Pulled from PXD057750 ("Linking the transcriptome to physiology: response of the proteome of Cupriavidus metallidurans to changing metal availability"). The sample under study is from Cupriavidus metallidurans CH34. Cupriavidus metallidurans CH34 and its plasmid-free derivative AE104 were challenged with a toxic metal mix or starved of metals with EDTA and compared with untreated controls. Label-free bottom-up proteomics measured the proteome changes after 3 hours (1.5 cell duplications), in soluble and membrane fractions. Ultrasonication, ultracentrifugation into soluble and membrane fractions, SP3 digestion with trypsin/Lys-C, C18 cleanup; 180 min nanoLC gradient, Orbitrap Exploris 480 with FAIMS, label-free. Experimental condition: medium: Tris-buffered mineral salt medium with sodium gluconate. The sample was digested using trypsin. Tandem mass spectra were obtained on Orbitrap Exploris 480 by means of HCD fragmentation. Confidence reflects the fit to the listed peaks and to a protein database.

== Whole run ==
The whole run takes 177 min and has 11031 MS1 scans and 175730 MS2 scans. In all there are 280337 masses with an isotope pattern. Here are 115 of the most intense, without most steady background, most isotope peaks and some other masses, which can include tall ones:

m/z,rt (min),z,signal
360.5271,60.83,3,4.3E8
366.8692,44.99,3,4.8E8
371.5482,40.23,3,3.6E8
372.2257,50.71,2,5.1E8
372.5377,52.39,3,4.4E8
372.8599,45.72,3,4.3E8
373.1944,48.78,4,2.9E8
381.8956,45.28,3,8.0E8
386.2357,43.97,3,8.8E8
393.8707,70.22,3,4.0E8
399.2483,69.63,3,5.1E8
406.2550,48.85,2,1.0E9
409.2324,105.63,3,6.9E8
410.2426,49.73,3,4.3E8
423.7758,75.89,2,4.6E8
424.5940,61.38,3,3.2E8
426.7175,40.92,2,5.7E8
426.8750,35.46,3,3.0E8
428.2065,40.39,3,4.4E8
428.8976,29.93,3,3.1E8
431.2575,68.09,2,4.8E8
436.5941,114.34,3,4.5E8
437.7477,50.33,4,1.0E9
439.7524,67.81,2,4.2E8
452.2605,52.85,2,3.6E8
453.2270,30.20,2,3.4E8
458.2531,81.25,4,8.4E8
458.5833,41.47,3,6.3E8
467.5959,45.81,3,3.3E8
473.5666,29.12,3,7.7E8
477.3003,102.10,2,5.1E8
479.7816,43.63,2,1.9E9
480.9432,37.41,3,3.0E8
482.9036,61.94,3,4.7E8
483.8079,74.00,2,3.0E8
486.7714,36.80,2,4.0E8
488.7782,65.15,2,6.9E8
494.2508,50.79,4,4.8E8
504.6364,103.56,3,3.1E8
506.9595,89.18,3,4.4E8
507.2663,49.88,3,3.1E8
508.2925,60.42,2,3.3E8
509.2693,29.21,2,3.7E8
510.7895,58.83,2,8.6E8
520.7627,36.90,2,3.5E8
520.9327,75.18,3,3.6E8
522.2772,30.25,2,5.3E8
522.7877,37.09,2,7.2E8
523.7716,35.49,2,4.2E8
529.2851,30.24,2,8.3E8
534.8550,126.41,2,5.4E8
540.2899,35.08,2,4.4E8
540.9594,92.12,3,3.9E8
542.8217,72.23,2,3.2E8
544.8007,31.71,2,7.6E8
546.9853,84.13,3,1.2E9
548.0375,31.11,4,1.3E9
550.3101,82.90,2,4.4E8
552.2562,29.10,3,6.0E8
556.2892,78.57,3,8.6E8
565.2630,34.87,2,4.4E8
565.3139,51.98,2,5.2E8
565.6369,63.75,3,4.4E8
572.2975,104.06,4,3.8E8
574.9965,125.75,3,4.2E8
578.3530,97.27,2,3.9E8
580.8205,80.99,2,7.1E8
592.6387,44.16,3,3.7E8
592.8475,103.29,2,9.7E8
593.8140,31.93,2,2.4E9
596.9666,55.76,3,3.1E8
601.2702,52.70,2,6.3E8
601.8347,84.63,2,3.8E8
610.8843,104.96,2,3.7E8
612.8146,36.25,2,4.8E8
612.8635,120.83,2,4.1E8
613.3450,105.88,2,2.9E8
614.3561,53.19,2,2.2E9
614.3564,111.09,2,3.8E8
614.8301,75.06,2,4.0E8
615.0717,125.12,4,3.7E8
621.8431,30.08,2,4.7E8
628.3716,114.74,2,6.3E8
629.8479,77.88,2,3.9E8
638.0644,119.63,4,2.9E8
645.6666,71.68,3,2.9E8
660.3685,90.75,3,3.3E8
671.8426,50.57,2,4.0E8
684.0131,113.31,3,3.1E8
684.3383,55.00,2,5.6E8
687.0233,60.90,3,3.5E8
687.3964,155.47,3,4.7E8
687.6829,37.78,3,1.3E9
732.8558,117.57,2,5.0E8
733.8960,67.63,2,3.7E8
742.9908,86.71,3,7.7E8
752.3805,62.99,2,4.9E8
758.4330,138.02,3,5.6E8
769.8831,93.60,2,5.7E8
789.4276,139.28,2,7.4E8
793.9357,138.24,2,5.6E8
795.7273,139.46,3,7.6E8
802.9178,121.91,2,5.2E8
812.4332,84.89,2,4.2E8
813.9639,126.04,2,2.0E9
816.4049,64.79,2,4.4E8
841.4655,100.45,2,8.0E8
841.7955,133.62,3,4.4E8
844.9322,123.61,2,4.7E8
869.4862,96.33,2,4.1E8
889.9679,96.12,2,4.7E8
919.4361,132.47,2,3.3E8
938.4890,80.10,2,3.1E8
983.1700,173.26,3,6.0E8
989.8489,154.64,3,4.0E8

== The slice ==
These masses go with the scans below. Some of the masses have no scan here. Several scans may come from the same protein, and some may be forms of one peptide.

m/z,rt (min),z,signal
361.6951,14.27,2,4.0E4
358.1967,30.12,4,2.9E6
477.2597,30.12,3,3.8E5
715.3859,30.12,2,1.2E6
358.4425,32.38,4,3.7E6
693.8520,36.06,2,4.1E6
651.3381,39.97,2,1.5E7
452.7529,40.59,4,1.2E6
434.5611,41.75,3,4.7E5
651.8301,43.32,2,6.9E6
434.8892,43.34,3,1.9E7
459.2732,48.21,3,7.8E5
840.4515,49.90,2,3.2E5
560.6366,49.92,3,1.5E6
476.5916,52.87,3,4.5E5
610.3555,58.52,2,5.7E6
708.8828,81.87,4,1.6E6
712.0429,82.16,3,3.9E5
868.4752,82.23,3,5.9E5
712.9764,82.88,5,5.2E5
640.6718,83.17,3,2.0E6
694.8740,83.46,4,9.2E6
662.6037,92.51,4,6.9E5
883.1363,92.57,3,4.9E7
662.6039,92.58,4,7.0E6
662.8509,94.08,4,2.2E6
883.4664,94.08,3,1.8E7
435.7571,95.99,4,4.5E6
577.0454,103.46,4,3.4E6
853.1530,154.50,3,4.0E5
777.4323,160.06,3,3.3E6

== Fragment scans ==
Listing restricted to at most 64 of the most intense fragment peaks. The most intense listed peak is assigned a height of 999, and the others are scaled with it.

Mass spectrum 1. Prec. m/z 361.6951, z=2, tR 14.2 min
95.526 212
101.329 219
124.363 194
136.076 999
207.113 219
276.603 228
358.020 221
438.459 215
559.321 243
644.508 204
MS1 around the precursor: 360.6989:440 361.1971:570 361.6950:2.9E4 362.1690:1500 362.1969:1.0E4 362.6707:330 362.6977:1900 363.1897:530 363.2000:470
Interpretation: YAGQGVK (low)
Identified fragments:
559.321: y(6)
207.113: a(2)
136.076: Imm-Y

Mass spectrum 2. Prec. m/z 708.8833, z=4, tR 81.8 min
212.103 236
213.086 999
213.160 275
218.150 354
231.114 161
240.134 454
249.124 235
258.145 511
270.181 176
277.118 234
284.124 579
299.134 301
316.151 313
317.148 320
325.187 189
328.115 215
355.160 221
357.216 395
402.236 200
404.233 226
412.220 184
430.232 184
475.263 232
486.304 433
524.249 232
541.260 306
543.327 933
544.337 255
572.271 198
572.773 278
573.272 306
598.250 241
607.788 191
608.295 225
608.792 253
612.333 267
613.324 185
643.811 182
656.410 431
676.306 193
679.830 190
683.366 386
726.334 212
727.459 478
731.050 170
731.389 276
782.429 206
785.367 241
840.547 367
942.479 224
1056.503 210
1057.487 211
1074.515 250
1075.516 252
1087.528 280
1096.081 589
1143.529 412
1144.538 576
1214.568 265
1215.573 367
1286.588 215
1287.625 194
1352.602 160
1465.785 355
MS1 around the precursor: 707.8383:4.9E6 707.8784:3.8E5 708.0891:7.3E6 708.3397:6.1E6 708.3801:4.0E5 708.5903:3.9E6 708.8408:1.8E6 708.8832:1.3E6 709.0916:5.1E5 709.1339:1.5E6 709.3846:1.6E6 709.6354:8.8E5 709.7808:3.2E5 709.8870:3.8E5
Interpretation: TASGIVIPDNAAEKPDQGEVLAIGPGK(+57.02)K (very low)
Identified fragments:
486.304: y(4)
543.327: y(5) +G
656.410: y(6) +I
727.459: y(7) +A
1465.785: y(14)
1096.081: y(21)²⁺
731.050: y(21)³⁺
317.148: b(4)
430.232: b(5) +I
299.134: b(4)-H2O
412.220: b(5)-H2O
402.236: a(5)
212.103: GPG internal
240.134: SGI-H2O internal
258.145: SGI internal
270.181: GIV internal
325.187: IGPG internal
357.216: SGIV internal
598.250: PDNAAE internal
731.389: y(21)³⁺ M+1

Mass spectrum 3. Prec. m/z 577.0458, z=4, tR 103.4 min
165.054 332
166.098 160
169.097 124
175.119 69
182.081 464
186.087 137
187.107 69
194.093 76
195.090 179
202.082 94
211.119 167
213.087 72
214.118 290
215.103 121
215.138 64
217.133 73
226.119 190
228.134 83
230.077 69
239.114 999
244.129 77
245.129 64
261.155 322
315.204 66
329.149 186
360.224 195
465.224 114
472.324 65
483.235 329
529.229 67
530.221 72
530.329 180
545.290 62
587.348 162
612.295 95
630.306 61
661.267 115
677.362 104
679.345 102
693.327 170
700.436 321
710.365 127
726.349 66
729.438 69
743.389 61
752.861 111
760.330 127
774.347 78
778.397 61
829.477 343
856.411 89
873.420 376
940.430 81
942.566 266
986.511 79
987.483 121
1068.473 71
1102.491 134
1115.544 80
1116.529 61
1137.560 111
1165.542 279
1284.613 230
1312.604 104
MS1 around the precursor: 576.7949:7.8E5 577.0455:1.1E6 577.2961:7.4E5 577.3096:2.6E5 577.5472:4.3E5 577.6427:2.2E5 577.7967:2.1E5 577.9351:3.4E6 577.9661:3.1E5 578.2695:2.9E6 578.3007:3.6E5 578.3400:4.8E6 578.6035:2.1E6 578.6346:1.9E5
Interpretation: VDGQELLVMREEDIM(+15.99)AVVNK picked at isotope +1 (fairly high); or VDGQELLVM(+15.99)REEDIMAVVNK picked at isotope +1 (very low)
These differ only in where the modification sits.
Identified fragments, assuming the first:
261.155: y(2) +NK
360.224: y(3) +V
530.329: y(5) +AV
677.362: y(6) +M(+15.99)
215.103: b(2) +VD
529.229: b(5) +GQE
187.107: a(2)
244.129: a(3)

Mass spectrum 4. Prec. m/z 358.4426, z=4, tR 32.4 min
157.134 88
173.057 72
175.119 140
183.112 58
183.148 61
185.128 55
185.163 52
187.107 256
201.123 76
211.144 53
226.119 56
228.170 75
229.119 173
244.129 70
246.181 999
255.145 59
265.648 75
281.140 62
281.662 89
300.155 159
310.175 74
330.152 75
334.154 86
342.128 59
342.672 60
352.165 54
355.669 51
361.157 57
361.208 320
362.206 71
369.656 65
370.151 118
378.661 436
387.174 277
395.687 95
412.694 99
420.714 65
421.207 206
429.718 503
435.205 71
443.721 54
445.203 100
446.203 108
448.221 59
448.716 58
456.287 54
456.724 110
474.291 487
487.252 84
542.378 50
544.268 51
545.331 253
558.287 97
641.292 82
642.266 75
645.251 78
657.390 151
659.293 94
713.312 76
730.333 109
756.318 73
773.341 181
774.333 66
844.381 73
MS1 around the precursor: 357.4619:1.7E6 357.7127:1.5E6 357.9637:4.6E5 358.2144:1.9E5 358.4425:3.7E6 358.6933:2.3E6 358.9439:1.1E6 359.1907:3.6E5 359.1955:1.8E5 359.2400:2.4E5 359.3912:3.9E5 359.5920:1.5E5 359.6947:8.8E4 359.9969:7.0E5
Interpretation: KDDKGN(+0.98)NIALDVK (medium); or KDDKGNN(+0.98)IALDVK (very low)
These differ only in where the modification sits.
Identified fragments, assuming the first:
246.181: y(2) +VK
361.208: y(3) +D
474.291: y(4) +L
545.331: y(5) +A
244.129: b(2) +KD
487.252: b(4) +DK
544.268: b(5) +G
659.293: b(6) +N(+0.98)
330.152: b(6)²⁺
773.341: b(7) +N
387.174: b(7)²⁺
443.721: b(8)²⁺ +I
228.170: y(2)-H2O
456.287: y(4)-H2O
226.119: b(2)-H2O
342.128: b(3)-NH3
641.292: b(6)-H2O
642.266: b(6)-NH3
756.318: b(7)-NH3
378.661: b(7)-NH3²⁺
435.205: b(8)-NH3²⁺
157.134: IA-CO internal
173.057: GN(+0.98) internal
185.128: IA internal
201.123: LD-CO internal
229.119: LD internal
300.155: ALD internal

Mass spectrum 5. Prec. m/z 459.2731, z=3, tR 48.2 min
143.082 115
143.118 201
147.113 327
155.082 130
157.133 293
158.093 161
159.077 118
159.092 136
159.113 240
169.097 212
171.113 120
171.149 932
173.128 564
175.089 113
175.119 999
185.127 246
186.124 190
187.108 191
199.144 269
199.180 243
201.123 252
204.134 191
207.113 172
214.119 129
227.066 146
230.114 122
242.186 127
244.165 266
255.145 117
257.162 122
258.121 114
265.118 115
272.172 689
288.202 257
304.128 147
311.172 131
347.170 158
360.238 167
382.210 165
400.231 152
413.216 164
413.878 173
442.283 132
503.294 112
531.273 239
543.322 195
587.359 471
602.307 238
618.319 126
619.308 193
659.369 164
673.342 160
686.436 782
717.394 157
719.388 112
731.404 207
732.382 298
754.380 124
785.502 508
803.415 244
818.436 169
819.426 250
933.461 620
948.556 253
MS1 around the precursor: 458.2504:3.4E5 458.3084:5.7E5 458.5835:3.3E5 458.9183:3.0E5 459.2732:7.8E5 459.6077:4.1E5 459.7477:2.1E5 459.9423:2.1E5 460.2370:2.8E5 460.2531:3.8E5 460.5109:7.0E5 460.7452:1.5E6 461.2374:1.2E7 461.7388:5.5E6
Interpretation: VVAGTYVVQVGKR (high)
Identified fragments:
175.119: y(1) +R
360.238: y(3) +GK
587.359: y(5) +QV
686.436: y(6) +V
785.502: y(7) +V
948.556: y(8) +Y
199.144: b(2) +VV
158.093: y(1)-NH3
442.283: y(4)-NH3
171.149: a(2)
242.186: a(3)
230.114: AGT internal

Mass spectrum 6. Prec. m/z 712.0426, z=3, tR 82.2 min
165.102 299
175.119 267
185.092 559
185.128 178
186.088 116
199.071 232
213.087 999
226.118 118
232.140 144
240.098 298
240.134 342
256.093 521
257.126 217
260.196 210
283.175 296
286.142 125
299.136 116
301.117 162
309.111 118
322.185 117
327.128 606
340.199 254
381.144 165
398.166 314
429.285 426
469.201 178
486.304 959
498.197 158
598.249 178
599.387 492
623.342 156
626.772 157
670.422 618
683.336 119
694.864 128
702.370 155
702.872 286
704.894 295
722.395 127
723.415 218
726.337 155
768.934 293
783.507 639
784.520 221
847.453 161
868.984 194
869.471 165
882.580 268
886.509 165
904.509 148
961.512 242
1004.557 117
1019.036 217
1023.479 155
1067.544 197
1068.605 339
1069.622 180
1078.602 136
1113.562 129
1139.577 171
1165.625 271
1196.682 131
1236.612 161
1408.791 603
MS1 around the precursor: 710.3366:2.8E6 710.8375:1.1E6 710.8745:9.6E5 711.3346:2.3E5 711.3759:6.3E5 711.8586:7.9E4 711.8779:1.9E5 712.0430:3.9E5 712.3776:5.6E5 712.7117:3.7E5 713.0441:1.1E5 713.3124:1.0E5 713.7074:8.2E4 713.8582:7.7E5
Interpretation: PDNAAEKPDQGEVLAIGPGKK (high)
Identified fragments:
429.285: y(4)
486.304: y(5) +G
599.387: y(6) +I
670.422: y(7) +A
783.507: y(8) +L
882.580: y(9) +V
1196.682: y(12) +QGE
1408.791: y(14) +PD
704.894: y(14)²⁺
768.934: y(15)²⁺ +K
868.984: y(17)²⁺ +AE
904.509: y(18)²⁺ +A
961.512: y(19)²⁺ +N
1019.036: y(20)²⁺ +D
213.087: b(2) +PD
327.128: b(3) +N
398.166: b(4) +A
469.201: b(5) +A
598.249: b(6) +E
726.337: b(7) +K
626.772: b(12)²⁺
381.144: b(4)-NH3
185.092: a(2)
299.136: a(3)
185.128: LA internal
186.088: NA internal
257.126: NAA internal
283.175: PGK internal
286.142: GEV internal
340.199: GPGK internal

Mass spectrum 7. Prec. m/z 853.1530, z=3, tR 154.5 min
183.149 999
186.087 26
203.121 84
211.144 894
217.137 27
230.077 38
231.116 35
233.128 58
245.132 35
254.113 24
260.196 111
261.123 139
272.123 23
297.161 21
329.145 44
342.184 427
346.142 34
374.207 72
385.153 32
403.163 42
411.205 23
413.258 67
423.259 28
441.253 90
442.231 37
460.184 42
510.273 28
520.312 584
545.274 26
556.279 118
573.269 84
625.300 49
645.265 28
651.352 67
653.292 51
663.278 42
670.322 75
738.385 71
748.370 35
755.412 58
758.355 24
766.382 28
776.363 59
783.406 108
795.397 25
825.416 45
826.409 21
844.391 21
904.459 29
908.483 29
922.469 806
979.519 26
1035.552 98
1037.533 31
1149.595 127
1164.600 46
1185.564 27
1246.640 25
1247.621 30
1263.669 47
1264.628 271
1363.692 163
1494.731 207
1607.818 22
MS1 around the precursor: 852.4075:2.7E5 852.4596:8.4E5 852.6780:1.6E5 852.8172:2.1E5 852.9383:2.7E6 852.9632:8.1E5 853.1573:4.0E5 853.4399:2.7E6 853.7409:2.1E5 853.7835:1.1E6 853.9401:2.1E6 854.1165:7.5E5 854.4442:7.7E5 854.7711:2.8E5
Interpretation: unidentified

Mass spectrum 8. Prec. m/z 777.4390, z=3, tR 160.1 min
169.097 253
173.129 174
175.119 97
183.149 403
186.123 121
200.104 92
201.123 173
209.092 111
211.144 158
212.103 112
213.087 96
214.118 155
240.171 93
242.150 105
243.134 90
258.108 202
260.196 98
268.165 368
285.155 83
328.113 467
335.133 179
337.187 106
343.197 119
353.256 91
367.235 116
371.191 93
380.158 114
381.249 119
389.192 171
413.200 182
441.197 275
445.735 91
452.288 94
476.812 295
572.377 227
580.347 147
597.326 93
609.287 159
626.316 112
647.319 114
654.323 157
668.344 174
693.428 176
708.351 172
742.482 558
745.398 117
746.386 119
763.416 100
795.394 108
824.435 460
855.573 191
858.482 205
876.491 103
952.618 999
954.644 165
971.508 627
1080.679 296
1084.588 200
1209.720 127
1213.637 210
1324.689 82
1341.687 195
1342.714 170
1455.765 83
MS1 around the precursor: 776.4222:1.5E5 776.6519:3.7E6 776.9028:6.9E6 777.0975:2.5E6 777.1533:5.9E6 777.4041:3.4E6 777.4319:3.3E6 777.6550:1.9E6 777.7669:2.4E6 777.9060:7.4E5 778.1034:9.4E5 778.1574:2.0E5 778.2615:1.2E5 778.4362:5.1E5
Interpretation: GGVPDDIPAVSLEGAPLGIAQLLK (fairly high)
Identified fragments:
260.196: y(2) +LK
572.377: y(5) +AQL
742.482: y(7) +GI
855.573: y(8) +L
952.618: y(9) +P
476.812: y(9)²⁺
1080.679: y(11) +GA
1209.720: y(12) +E
214.118: b(3) +GGV
186.123: a(3)
242.150: GIA internal
258.108: EGA internal
268.165: PAV internal
328.113: PDD internal
371.191: LEGA internal
381.249: IPAV internal
441.197: PDDI internal
452.288: PLGIA internal
580.347: PLGIAQ internal
597.326: PAVSLE internal
609.287: PDDIPA internal

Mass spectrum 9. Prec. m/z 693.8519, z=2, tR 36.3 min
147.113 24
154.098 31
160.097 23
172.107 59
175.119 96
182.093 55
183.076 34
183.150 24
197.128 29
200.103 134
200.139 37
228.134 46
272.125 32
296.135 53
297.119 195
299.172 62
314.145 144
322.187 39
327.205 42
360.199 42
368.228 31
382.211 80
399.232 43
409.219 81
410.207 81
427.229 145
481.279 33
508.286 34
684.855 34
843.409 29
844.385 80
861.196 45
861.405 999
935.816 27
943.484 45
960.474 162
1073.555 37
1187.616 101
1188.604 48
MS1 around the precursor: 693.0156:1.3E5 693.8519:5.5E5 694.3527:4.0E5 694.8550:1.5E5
Interpretation: QANLVPSTSEANR (high)
Identified fragments:
175.119: y(1) +R
360.199: y(3) +AN
861.405: y(8)
960.474: y(9) +V
1073.555: y(10) +L
200.103: b(2) +QA
314.145: b(3) +N
427.229: b(4) +L
844.385: y(8)-NH3
182.093: b(2)-H2O
183.076: b(2)-NH3
296.135: b(3)-H2O
297.119: b(3)-NH3
409.219: b(4)-H2O
410.207: b(4)-NH3
508.286: b(5)-H2O
172.107: a(2)
399.232: a(4)
197.128: VP internal
200.139: NL-CO internal
228.134: NL internal
299.172: ANL internal
327.205: NLV internal

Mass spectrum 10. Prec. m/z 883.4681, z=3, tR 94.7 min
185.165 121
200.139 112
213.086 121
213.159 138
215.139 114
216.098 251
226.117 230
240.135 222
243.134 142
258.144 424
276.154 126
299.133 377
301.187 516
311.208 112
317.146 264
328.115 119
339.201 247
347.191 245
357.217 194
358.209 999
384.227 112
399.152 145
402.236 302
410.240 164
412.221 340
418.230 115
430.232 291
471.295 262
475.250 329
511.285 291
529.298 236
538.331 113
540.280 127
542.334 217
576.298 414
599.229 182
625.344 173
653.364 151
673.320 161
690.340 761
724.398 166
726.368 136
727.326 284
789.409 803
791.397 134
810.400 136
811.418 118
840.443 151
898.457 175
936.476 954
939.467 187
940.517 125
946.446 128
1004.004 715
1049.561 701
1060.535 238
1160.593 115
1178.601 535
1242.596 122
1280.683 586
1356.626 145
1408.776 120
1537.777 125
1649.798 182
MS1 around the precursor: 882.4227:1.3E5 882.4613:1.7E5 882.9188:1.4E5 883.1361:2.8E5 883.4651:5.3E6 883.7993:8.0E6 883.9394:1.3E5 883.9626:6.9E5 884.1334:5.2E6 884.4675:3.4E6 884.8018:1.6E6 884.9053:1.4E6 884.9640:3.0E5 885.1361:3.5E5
Interpretation: TASGIVIPDN(+0.98)AAEKPDQGEVLAIGPGK (fairly high)
Identified fragments:
301.187: y(3) +PGK
358.209: y(4) +G
471.295: y(5) +I
542.334: y(6) +A
1280.683: y(13)
1408.776: y(14) +K
840.443: y(17)²⁺ +AAE
1004.004: y(20)²⁺ +PDN(+0.98)
1060.535: y(21)²⁺ +I
317.146: b(4)
430.232: b(5) +I
529.298: b(6) +V
299.133: b(4)-H2O
412.221: b(5)-H2O
511.285: b(6)-H2O
402.236: a(5)
216.098: ASG internal
240.135: SGI-H2O internal
258.144: SGI internal
328.115: PDN(+0.98) internal
339.201: AIGP internal
399.152: PDN(+0.98)A internal
599.229: PDN(+0.98)AAE internal

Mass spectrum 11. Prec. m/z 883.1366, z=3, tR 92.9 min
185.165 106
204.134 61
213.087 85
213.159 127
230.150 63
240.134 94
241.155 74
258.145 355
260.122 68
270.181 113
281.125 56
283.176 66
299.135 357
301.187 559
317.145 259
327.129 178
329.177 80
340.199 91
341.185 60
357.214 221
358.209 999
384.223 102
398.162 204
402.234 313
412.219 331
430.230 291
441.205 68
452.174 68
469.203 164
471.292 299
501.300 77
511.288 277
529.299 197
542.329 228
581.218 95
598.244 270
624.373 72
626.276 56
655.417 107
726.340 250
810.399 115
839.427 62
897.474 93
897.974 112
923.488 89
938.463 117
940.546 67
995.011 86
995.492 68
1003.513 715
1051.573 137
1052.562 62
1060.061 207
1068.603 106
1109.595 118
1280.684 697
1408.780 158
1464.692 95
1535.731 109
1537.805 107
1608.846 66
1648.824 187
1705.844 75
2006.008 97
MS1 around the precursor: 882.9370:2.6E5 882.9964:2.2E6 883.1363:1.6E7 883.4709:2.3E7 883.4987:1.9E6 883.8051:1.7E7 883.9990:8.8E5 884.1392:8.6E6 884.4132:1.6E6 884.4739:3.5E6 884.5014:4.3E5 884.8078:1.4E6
Against scan 10, this peptide measures about 0.99 Da lighter. Recurring here: scan 10's b(5), b(6), y(3), y(4), y(5), y(6), y(13) and y(14). Shifted by that mass, divided by the ion's charge: scan 10's y(20)²⁺ to 1003.513, y(21)²⁺ to 1060.061.
Interpretation: TASGIVIPDNAAEKPDQGEVLAIGPGK (high)
Identified fragments:
204.134: y(2) +GK
301.187: y(3) +P
358.209: y(4) +G
471.292: y(5) +I
542.329: y(6) +A
655.417: y(7) +L
940.546: y(10) +GEV
1068.603: y(11) +Q
1280.684: y(13) +PD
1408.780: y(14) +K
1608.846: y(16) +AE
897.474: y(18)²⁺ +NA
2006.008: y(20) +PD
1003.513: y(20)²⁺
1060.061: y(21)²⁺ +I
1109.595: y(22)²⁺ +V
260.122: b(3) +TAS
317.145: b(4) +G
430.230: b(5) +I
529.299: b(6) +V
283.176: y(3)-H2O
340.199: y(4)-H2O
341.185: y(4)-NH3
1051.573: y(11)-NH3
299.135: b(4)-H2O
412.219: b(5)-H2O
511.288: b(6)-H2O
624.373: b(7)-H2O
938.463: b(19)-H2O²⁺
402.234: a(5)
501.300: a(6)
185.165: IV-CO internal
213.087: PD internal
213.159: IV internal
230.150: EK-CO internal
240.134: EK-H2O internal
258.145: EK internal
270.181: GIV internal
327.129: PDN internal
357.214: SGIV internal
469.203: PDNAA internal
598.244: PDNAAE internal
626.276: PDQGEV internal
897.974: y(18)²⁺ M+1

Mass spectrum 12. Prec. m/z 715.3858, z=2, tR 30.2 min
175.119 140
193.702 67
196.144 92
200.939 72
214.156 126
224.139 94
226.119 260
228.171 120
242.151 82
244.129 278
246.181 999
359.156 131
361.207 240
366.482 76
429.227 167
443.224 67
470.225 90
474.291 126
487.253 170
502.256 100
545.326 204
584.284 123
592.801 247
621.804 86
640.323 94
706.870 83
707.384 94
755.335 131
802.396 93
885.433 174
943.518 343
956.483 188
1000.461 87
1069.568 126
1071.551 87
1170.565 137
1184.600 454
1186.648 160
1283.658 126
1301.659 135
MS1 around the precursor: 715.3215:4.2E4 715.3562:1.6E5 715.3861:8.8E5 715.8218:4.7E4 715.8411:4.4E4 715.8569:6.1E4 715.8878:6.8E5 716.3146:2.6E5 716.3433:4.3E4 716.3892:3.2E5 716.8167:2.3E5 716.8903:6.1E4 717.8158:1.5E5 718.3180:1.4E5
Interpretation: KDDKGNNIALDVK (high)
Identified fragments:
246.181: y(2) +VK
361.207: y(3) +D
474.291: y(4) +L
545.326: y(5) +A
943.518: y(9)
1186.648: y(11) +DK
1301.659: y(12) +D
244.129: b(2) +KD
359.156: b(3) +D
487.253: b(4) +K
885.433: b(8)
443.224: b(8)²⁺
956.483: b(9) +A
1069.568: b(10) +L
1184.600: b(11) +D
592.801: b(11)²⁺
1283.658: b(12) +V
228.171: y(2)-H2O
226.119: b(2)-H2O
470.225: b(4)-NH3
755.335: b(7)-NH3
584.284: b(11)-NH3²⁺
706.870: parent-NH3²⁺

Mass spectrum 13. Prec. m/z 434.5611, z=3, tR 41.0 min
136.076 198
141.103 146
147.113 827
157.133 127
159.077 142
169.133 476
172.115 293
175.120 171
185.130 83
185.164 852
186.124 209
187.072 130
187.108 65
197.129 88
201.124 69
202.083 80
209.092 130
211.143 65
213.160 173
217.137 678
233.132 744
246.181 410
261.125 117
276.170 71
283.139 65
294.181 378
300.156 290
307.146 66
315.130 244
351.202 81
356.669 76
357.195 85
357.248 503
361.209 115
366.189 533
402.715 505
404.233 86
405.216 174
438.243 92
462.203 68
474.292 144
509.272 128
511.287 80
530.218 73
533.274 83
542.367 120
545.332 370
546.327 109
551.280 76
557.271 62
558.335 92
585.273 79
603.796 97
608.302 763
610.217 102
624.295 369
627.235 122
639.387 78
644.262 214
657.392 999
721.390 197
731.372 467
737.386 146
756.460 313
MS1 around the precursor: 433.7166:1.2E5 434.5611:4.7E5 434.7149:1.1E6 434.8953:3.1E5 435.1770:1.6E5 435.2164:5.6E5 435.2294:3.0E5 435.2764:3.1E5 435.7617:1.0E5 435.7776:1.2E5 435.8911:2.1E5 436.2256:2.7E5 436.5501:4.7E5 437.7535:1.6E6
Against scan 12, this peptide measures about 128.10 Da lighter. The peaks in common include scan 12's y(2), y(3), y(4) and y(5).
Interpretation: DDKGNNIALDVK (high)
Identified fragments:
147.113: y(1) +K
246.181: y(2) +V
361.209: y(3) +D
474.292: y(4) +L
545.332: y(5) +A
530.218: b(5)
644.262: b(6) +N
627.235: b(6)-NH3

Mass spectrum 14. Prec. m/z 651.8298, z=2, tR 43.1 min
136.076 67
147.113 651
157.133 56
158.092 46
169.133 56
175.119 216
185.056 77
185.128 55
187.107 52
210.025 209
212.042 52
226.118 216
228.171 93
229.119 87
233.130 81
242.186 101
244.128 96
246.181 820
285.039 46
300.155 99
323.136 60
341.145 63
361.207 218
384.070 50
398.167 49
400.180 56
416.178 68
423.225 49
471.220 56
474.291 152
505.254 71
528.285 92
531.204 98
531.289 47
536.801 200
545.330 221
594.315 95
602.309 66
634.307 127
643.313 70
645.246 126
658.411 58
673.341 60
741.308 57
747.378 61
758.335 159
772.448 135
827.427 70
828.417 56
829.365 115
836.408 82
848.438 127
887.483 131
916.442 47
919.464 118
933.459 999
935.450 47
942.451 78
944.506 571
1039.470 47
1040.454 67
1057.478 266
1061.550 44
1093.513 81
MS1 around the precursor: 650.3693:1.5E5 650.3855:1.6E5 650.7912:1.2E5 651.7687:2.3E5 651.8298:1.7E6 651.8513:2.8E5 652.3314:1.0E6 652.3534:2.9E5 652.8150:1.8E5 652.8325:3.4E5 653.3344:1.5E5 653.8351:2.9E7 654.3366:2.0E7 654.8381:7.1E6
Relative to scan 13, the neutral mass is about 0.98 Da heavier. Shared peaks include scan 13's y(1), y(2), y(3), y(4) and y(5). Shifted by that mass: scan 13's b(5) to 531.204, b(6) to 645.246.
Interpretation: DDKGN(+0.98)NIALDVK (high)
Identified fragments:
147.113: y(1) +K
246.181: y(2) +V
361.207: y(3) +D
474.291: y(4) +L
545.330: y(5) +A
658.411: y(6) +I
772.448: y(7) +N
887.483: y(8) +N(+0.98)
944.506: y(9) +G
536.801: y(10)²⁺ +K
594.315: y(11)²⁺ +D
416.178: b(4)
531.204: b(5) +N(+0.98)
645.246: b(6) +N
758.335: b(7) +I
829.365: b(8) +A
942.451: b(9) +L
1057.478: b(10) +D
228.171: y(2)-H2O
528.285: y(10)-NH3²⁺
341.145: b(3)-H2O
398.167: b(4)-H2O
741.308: b(7)-NH3
1039.470: b(10)-H2O
1040.454: b(10)-NH3
643.313: parent-NH3²⁺
157.133: IA-CO internal
185.128: IA internal
229.119: LD internal
244.128: DK internal
300.155: ALD internal
400.180: GN(+0.98)NI internal

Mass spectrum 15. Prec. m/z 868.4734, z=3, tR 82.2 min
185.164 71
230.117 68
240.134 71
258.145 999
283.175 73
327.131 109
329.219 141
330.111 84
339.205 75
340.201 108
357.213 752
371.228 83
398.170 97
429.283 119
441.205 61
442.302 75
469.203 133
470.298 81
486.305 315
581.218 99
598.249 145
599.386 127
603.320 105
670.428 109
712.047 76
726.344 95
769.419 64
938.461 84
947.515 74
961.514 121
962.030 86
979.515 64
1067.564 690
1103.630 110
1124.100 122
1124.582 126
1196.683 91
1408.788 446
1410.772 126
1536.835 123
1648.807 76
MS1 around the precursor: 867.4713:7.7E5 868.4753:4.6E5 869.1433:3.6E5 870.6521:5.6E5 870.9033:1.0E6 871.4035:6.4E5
Against scan 6, this peptide measures about 469.29 Da heavier. Recurring here: that scan's y(4), y(5), y(6), y(7), y(12), y(14) and y(19)²⁺.
Interpretation: SGIVIPDNAAEKPDQGEVLAIGPGKK (fairly high)
Identified fragments:
429.283: y(4)
486.305: y(5) +G
599.386: y(6) +I
670.428: y(7) +A
1196.683: y(12)
1408.788: y(14) +PD
961.514: y(19)²⁺
1067.564: y(21)²⁺ +PD
1124.100: y(22)²⁺ +I
258.145: b(3) +SGI
357.213: b(4) +V
470.298: b(5) +I
240.134: b(3)-H2O
339.205: b(4)-H2O
329.219: a(4)
442.302: a(5)
283.175: PGK internal
327.131: PDN internal
340.201: GPGK internal
398.170: PDNA internal
469.203: PDNAA internal
598.249: PDNAAE internal

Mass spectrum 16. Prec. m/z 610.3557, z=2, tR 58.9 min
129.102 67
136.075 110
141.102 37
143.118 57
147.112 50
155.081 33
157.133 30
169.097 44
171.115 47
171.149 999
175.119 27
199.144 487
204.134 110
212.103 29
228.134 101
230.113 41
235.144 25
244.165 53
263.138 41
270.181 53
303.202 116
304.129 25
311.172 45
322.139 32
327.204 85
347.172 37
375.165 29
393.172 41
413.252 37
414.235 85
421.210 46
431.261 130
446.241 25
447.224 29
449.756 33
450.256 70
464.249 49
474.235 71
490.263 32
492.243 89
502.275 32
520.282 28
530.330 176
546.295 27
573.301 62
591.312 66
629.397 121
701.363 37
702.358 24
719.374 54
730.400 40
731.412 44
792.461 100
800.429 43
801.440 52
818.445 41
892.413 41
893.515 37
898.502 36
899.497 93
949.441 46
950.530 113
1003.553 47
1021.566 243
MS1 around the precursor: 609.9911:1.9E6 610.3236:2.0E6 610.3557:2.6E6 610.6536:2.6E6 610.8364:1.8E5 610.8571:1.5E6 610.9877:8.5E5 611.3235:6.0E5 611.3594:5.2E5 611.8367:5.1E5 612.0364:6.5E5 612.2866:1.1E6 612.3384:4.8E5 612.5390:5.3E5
Relative to scan 5, the neutral mass is about 156.10 Da lighter. Recurring here: that scan's b(2). Shifted by that mass: that scan's y(3) to 204.134 (y(2) here), y(5) to 431.261 (y(4) here), y(6) to 530.330 (y(5) here), y(7) to 629.397 (y(6) here), y(8) to 792.461 (y(7) here).
Interpretation: VVAGTYVVQVGK (high)
Identified fragments:
147.112: y(1) +K
204.134: y(2) +G
303.202: y(3) +V
431.261: y(4) +Q
530.330: y(5) +V
629.397: y(6) +V
792.461: y(7) +Y
893.515: y(8) +T
950.530: y(9) +G
1021.566: y(10) +A
199.144: b(2) +VV
270.181: b(3) +A
327.204: b(4) +G
591.312: b(6) +TY
129.102: y(1)-H2O
413.252: y(4)-H2O
414.235: y(4)-NH3
1003.553: y(10)-H2O
573.301: b(6)-H2O
899.497: b(9)-H2O
171.149: a(2)
212.103: AGT-H2O internal
228.134: VQ internal
230.113: AGT internal
235.144: YV-CO internal
263.138: YV internal
304.129: GTY-H2O internal
322.139: GTY internal
421.210: GTYV internal
490.263: YVVQ internal
136.075: Imm-Y

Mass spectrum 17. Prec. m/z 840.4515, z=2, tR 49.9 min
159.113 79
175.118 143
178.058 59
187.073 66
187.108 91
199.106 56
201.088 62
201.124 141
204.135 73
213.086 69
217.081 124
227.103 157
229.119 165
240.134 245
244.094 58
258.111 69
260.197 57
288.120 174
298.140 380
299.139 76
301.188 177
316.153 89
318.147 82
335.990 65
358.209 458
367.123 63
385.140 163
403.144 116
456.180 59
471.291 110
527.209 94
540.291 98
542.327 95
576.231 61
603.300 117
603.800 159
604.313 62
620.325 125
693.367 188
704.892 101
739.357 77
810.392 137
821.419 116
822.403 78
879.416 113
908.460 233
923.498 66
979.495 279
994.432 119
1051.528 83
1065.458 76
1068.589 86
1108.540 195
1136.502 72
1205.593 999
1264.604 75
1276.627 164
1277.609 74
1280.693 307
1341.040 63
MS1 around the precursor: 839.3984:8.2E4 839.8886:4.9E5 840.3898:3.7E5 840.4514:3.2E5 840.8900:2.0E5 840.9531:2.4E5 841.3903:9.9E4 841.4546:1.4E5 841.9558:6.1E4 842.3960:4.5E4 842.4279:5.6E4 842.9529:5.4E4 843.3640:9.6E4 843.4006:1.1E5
Compared with scan 11, this peptide measures about 967.50 Da lighter. Recurring here: that scan's y(2), y(3), y(4), y(5), y(6) and y(13).
Interpretation: AAEKPDQGEVLAIGPGK (high)
Identified fragments:
204.135: y(2) +GK
301.188: y(3) +P
358.209: y(4) +G
471.291: y(5) +I
542.327: y(6) +A
1280.693: y(13)
704.892: y(14)²⁺ +K
187.108: y(2)-NH3

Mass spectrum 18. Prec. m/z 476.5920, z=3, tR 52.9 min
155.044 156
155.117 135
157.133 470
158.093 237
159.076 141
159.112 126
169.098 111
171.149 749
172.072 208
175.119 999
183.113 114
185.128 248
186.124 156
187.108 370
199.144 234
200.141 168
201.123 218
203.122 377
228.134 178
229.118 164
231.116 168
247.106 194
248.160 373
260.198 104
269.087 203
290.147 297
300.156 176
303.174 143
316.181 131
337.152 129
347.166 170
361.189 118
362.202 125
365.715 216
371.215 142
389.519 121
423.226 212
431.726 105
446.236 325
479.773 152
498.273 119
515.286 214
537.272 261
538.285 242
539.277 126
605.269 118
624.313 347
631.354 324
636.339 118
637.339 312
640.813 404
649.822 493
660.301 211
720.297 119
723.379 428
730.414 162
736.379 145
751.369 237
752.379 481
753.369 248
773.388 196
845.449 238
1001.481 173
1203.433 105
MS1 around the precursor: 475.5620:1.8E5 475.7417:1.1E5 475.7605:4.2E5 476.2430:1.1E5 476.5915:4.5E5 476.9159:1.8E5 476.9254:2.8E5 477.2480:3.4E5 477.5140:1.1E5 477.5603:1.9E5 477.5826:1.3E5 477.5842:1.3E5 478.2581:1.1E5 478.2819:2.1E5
Interpretation: GNNIALDVK(+57.02)VGDR (fairly high)
Identified fragments:
175.119: y(1) +R
290.147: y(2) +D
347.166: y(3) +G
446.236: y(4) +V
631.354: y(5) +K(+57.02)
316.181: y(5)²⁺
730.414: y(6) +V
365.715: y(6)²⁺
845.449: y(7) +D
423.226: y(7)²⁺
479.773: y(8)²⁺ +L
515.286: y(9)²⁺ +A
172.072: b(2) +GN
158.093: y(1)-NH3
155.044: b(2)-NH3
269.087: b(3)-NH3
300.156: ALD internal

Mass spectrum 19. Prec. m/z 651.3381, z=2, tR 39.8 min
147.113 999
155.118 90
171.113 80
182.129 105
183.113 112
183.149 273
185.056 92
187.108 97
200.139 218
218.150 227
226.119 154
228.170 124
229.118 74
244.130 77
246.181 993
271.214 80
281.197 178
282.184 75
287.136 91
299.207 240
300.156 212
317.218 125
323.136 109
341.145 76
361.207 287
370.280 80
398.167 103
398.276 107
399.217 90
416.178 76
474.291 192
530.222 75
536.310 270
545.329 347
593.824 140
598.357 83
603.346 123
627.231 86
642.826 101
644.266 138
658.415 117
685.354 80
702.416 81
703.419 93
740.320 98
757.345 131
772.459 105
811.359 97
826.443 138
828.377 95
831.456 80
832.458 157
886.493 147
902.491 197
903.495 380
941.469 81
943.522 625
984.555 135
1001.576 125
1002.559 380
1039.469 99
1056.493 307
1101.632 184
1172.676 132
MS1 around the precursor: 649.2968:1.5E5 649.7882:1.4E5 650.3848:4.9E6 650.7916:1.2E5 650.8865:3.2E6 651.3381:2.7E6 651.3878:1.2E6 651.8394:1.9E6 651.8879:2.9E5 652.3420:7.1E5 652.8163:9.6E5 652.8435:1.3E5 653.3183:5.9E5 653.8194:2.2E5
The same neutral mass as scan 13, at another charge. Recurring here: that scan's b(5), b(6), y(1), y(2), y(3), y(4) and y(5).
Interpretation: DDKGNNIALDVK (high)
Identified fragments:
147.113: y(1) +K
246.181: y(2) +V
361.207: y(3) +D
474.291: y(4) +L
545.329: y(5) +A
658.415: y(6) +I
772.459: y(7) +N
886.493: y(8) +N
943.522: y(9) +G
536.310: y(10)²⁺ +K
593.824: y(11)²⁺ +D
416.178: b(4)
530.222: b(5) +N
644.266: b(6) +N
757.345: b(7) +I
828.377: b(8) +A
941.469: b(9) +L
1056.493: b(10) +D
228.170: y(2)-H2O
341.145: b(3)-H2O
398.167: b(4)-H2O
627.231: b(6)-NH3
740.320: b(7)-NH3
811.359: b(8)-NH3
1039.469: b(10)-NH3
642.826: parent-NH3²⁺
229.118: LD internal
244.130: DK internal
300.156: ALD internal

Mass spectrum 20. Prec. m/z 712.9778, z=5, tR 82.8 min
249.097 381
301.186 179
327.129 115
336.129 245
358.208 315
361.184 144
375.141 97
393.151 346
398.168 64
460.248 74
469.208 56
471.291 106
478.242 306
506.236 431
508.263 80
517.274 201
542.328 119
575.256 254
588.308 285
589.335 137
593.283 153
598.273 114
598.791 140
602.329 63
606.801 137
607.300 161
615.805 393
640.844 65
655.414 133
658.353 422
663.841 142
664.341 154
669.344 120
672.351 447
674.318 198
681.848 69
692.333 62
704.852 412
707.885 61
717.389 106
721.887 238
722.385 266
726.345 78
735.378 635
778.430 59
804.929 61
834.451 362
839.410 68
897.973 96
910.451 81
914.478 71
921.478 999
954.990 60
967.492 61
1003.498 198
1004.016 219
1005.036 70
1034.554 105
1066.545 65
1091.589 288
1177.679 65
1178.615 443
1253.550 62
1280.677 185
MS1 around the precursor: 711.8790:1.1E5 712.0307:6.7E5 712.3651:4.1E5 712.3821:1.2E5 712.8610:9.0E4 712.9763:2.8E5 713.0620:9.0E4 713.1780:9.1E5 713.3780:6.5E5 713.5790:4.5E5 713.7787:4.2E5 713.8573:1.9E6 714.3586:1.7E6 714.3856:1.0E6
Interpretation: RLDNETK(+57.02)TASGIVIPDNAAEKPDQGEVLAIGPGK (very low)
Identified fragments:
301.186: y(3) +PGK
358.208: y(4) +G
471.291: y(5) +I
542.328: y(6) +A
655.414: y(7) +L
1280.677: y(13)
640.844: y(13)²⁺
804.929: y(16)²⁺ +AEK
954.990: y(19)²⁺ +DNA
1003.498: y(20)²⁺ +P
669.344: y(20)³⁺
914.478: b(7)
508.263: b(8)²⁺ +T
615.805: b(11)²⁺ +ASG
672.351: b(12)²⁺ +I
721.887: b(13)²⁺ +V
778.430: b(14)²⁺ +I
606.801: b(11)-H2O²⁺
607.300: b(11)-NH3²⁺
663.841: b(12)-NH3²⁺
1004.016: b(19)-NH3²⁺
327.129: PDN internal
398.168: PDNA internal
664.341: b(12)-NH3²⁺ M+1
722.385: b(13)²⁺ M+1

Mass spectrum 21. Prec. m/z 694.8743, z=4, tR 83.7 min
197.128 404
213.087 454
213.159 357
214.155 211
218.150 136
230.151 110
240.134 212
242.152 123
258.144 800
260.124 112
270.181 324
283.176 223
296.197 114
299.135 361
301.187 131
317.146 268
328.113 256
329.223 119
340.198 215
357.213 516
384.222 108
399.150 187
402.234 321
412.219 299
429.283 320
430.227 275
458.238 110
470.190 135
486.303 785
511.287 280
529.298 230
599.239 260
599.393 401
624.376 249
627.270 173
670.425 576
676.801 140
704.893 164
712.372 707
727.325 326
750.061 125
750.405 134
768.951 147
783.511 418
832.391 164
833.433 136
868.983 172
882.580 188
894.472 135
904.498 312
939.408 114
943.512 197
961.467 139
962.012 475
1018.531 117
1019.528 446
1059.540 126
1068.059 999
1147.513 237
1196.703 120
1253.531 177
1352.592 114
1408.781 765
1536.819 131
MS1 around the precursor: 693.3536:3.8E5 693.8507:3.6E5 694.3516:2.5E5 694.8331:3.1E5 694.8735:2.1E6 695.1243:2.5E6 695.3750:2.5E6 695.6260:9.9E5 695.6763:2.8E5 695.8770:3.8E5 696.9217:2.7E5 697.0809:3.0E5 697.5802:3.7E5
Relative to scan 10, this peptide measures about 128.09 Da heavier. Shared peaks include scan 10's b(4), b(5) and b(6). Moved by the same mass: that scan's y(3) to 429.283 (y(4) here), y(4) to 486.303 (y(5) here), y(5) to 599.393 (y(6) here), y(6) to 670.425 (y(7) here), y(13) to 1408.781 (y(14) here).
Interpretation: TASGIVIPDN(+0.98)AAEKPDQGEVLAIGPGKK (high)
Identified fragments:
429.283: y(4)
486.303: y(5) +G
599.393: y(6) +I
670.425: y(7) +A
783.511: y(8) +L
882.580: y(9) +V
1196.703: y(12) +QGE
1408.781: y(14) +PD
704.893: y(14)²⁺
768.951: y(15)²⁺ +K
868.983: y(17)²⁺ +AE
904.498: y(18)²⁺ +A
962.012: y(19)²⁺ +N(+0.98)
1019.528: y(20)²⁺ +D
1068.059: y(21)²⁺ +P
712.372: y(21)³⁺
750.061: y(22)³⁺ +I
260.124: b(3) +TAS
317.146: b(4) +G
430.227: b(5) +I
529.298: b(6) +V
1059.540: y(21)-NH3²⁺
299.135: b(4)-H2O
412.219: b(5)-H2O
511.287: b(6)-H2O
624.376: b(7)-H2O
402.234: a(5)
213.087: PD internal
213.159: IV internal
230.151: EK-CO internal
240.134: EK-H2O internal
242.152: AIG internal
258.144: EK internal
270.181: GIV internal
283.176: PGK internal
328.113: PDN(+0.98) internal
340.198: GPGK internal
357.213: SGIV internal
399.150: PDN(+0.98)A internal
470.190: PDN(+0.98)AA internal

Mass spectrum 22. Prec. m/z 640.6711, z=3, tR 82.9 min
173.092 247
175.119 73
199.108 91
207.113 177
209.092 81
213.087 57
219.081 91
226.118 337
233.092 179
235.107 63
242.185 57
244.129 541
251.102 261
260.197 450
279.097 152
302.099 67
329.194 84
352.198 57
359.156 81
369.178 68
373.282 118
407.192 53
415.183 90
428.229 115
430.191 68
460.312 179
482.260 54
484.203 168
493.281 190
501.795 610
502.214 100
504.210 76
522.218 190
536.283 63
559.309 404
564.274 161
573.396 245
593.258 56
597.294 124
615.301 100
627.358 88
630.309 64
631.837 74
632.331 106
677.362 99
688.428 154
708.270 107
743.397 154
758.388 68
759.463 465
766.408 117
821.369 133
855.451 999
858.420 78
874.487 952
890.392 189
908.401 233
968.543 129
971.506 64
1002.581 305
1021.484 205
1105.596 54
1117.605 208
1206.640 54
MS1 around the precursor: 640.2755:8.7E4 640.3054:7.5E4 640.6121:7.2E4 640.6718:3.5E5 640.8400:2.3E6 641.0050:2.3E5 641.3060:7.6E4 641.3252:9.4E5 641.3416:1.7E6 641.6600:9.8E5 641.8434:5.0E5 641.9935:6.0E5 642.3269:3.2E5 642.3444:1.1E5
Interpretation: not identified

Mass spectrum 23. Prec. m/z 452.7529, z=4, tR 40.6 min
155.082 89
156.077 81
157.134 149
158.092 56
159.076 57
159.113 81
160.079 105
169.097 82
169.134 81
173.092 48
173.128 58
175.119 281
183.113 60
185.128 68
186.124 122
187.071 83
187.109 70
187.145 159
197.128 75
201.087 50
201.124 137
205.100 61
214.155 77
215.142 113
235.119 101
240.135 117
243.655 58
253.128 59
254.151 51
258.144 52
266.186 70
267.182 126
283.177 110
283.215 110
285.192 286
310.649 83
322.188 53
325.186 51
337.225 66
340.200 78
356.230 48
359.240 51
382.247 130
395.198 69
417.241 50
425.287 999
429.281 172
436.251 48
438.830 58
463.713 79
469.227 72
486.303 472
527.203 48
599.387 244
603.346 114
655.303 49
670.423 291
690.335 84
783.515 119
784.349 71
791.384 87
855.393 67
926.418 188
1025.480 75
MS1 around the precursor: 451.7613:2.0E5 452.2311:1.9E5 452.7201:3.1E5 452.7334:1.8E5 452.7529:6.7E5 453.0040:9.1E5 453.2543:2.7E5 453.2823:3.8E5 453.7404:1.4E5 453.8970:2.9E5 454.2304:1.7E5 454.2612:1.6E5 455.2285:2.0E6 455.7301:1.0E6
Against scan 17, the neutral mass is about 128.09 Da heavier. Moved by the same mass: that scan's y(3) to 429.281 (y(4) here), y(4) to 486.303 (y(5) here), y(5) to 599.387 (y(6) here), y(6) to 670.423 (y(7) here).
Interpretation: AAEKPDQGEVLAIGPGKK (fairly high)
Identified fragments:
429.281: y(4)
215.142: y(4)²⁺
486.303: y(5) +G
243.655: y(5)²⁺
599.387: y(6) +I
670.423: y(7) +A
926.418: b(9)
463.713: b(9)²⁺
1025.480: b(10) +V
240.135: b(5)-H2O²⁺
283.177: PGK internal
325.186: IGPG internal
340.200: GPGK internal

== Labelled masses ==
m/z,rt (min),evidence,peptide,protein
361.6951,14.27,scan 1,YAGQGVK (only a guess),"groES, if the peptide is right"
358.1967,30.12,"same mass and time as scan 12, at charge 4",KDDKGNNIALDVK,groES
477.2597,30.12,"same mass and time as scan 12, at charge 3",KDDKGNNIALDVK,groES
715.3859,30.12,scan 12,KDDKGNNIALDVK,groES
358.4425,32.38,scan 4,KDDKGN(+0.98)NIALDVK (site uncertain),groES
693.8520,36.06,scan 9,QANLVPSTSEANR,tyrS
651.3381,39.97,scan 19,DDKGNNIALDVK,groES
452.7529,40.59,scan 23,AAEKPDQGEVLAIGPGKK,groES
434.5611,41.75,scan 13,DDKGNNIALDVK,groES
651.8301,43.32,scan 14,DDKGN(+0.98)NIALDVK,groES
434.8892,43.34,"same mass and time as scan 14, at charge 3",DDKGN(+0.98)NIALDVK,groES
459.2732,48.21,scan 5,VVAGTYVVQVGKR,tyrS
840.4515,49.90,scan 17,AAEKPDQGEVLAIGPGK,groES
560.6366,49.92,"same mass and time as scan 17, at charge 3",AAEKPDQGEVLAIGPGK,groES
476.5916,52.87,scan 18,GNNIALDVK(+57.02)VGDR,groES
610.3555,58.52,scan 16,VVAGTYVVQVGK,tyrS
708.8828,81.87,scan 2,TASGIVIPDNAAEKPDQGEVLAIGPGK(+57.02)K (only a guess),"groES, if the peptide is right"
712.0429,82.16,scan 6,PDNAAEKPDQGEVLAIGPGKK,groES
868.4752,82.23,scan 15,SGIVIPDNAAEKPDQGEVLAIGPGKK,groES
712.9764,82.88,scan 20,RLDNETK(+57.02)TASGIVIPDNAAEKPDQGEVLAIGPGK (only a guess),"groES, if the peptide is right"
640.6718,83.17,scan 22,unassigned,-
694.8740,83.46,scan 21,TASGIVIPDN(+0.98)AAEKPDQGEVLAIGPGKK,groES
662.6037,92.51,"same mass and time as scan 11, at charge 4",TASGIVIPDNAAEKPDQGEVLAIGPGK,groES
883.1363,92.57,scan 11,TASGIVIPDNAAEKPDQGEVLAIGPGK,groES
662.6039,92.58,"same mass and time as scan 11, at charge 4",TASGIVIPDNAAEKPDQGEVLAIGPGK,groES
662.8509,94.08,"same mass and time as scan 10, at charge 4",TASGIVIPDN(+0.98)AAEKPDQGEVLAIGPGK,groES
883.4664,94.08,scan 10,TASGIVIPDN(+0.98)AAEKPDQGEVLAIGPGK,groES
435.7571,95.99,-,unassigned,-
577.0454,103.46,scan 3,VDGQELLVMREEDIM(+15.99)AVVNK picked at isotope +1 (site uncertain),groES
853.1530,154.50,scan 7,unassigned,-
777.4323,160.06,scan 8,GGVPDDIPAVSLEGAPLGIAQLLK,tyrS

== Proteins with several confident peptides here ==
- Scans 3, 4, 6, 10, 11, 12, 13, 14, 15, 17, 18, 19, 21 and 23: 10 peptides of Co-chaperonin GroES (groES, Q1LQS5). These scans cover residues 21-64 and 77-96 of its 96 residues. Scans 1, 2 and 20 may belong here too.
- Scans 5, 8, 9 and 16: 4 peptides of Tyrosine--tRNA ligase (tyrS, Q1LRC3). These scans cover residues 336-372 and 393-405 of its 413 residues.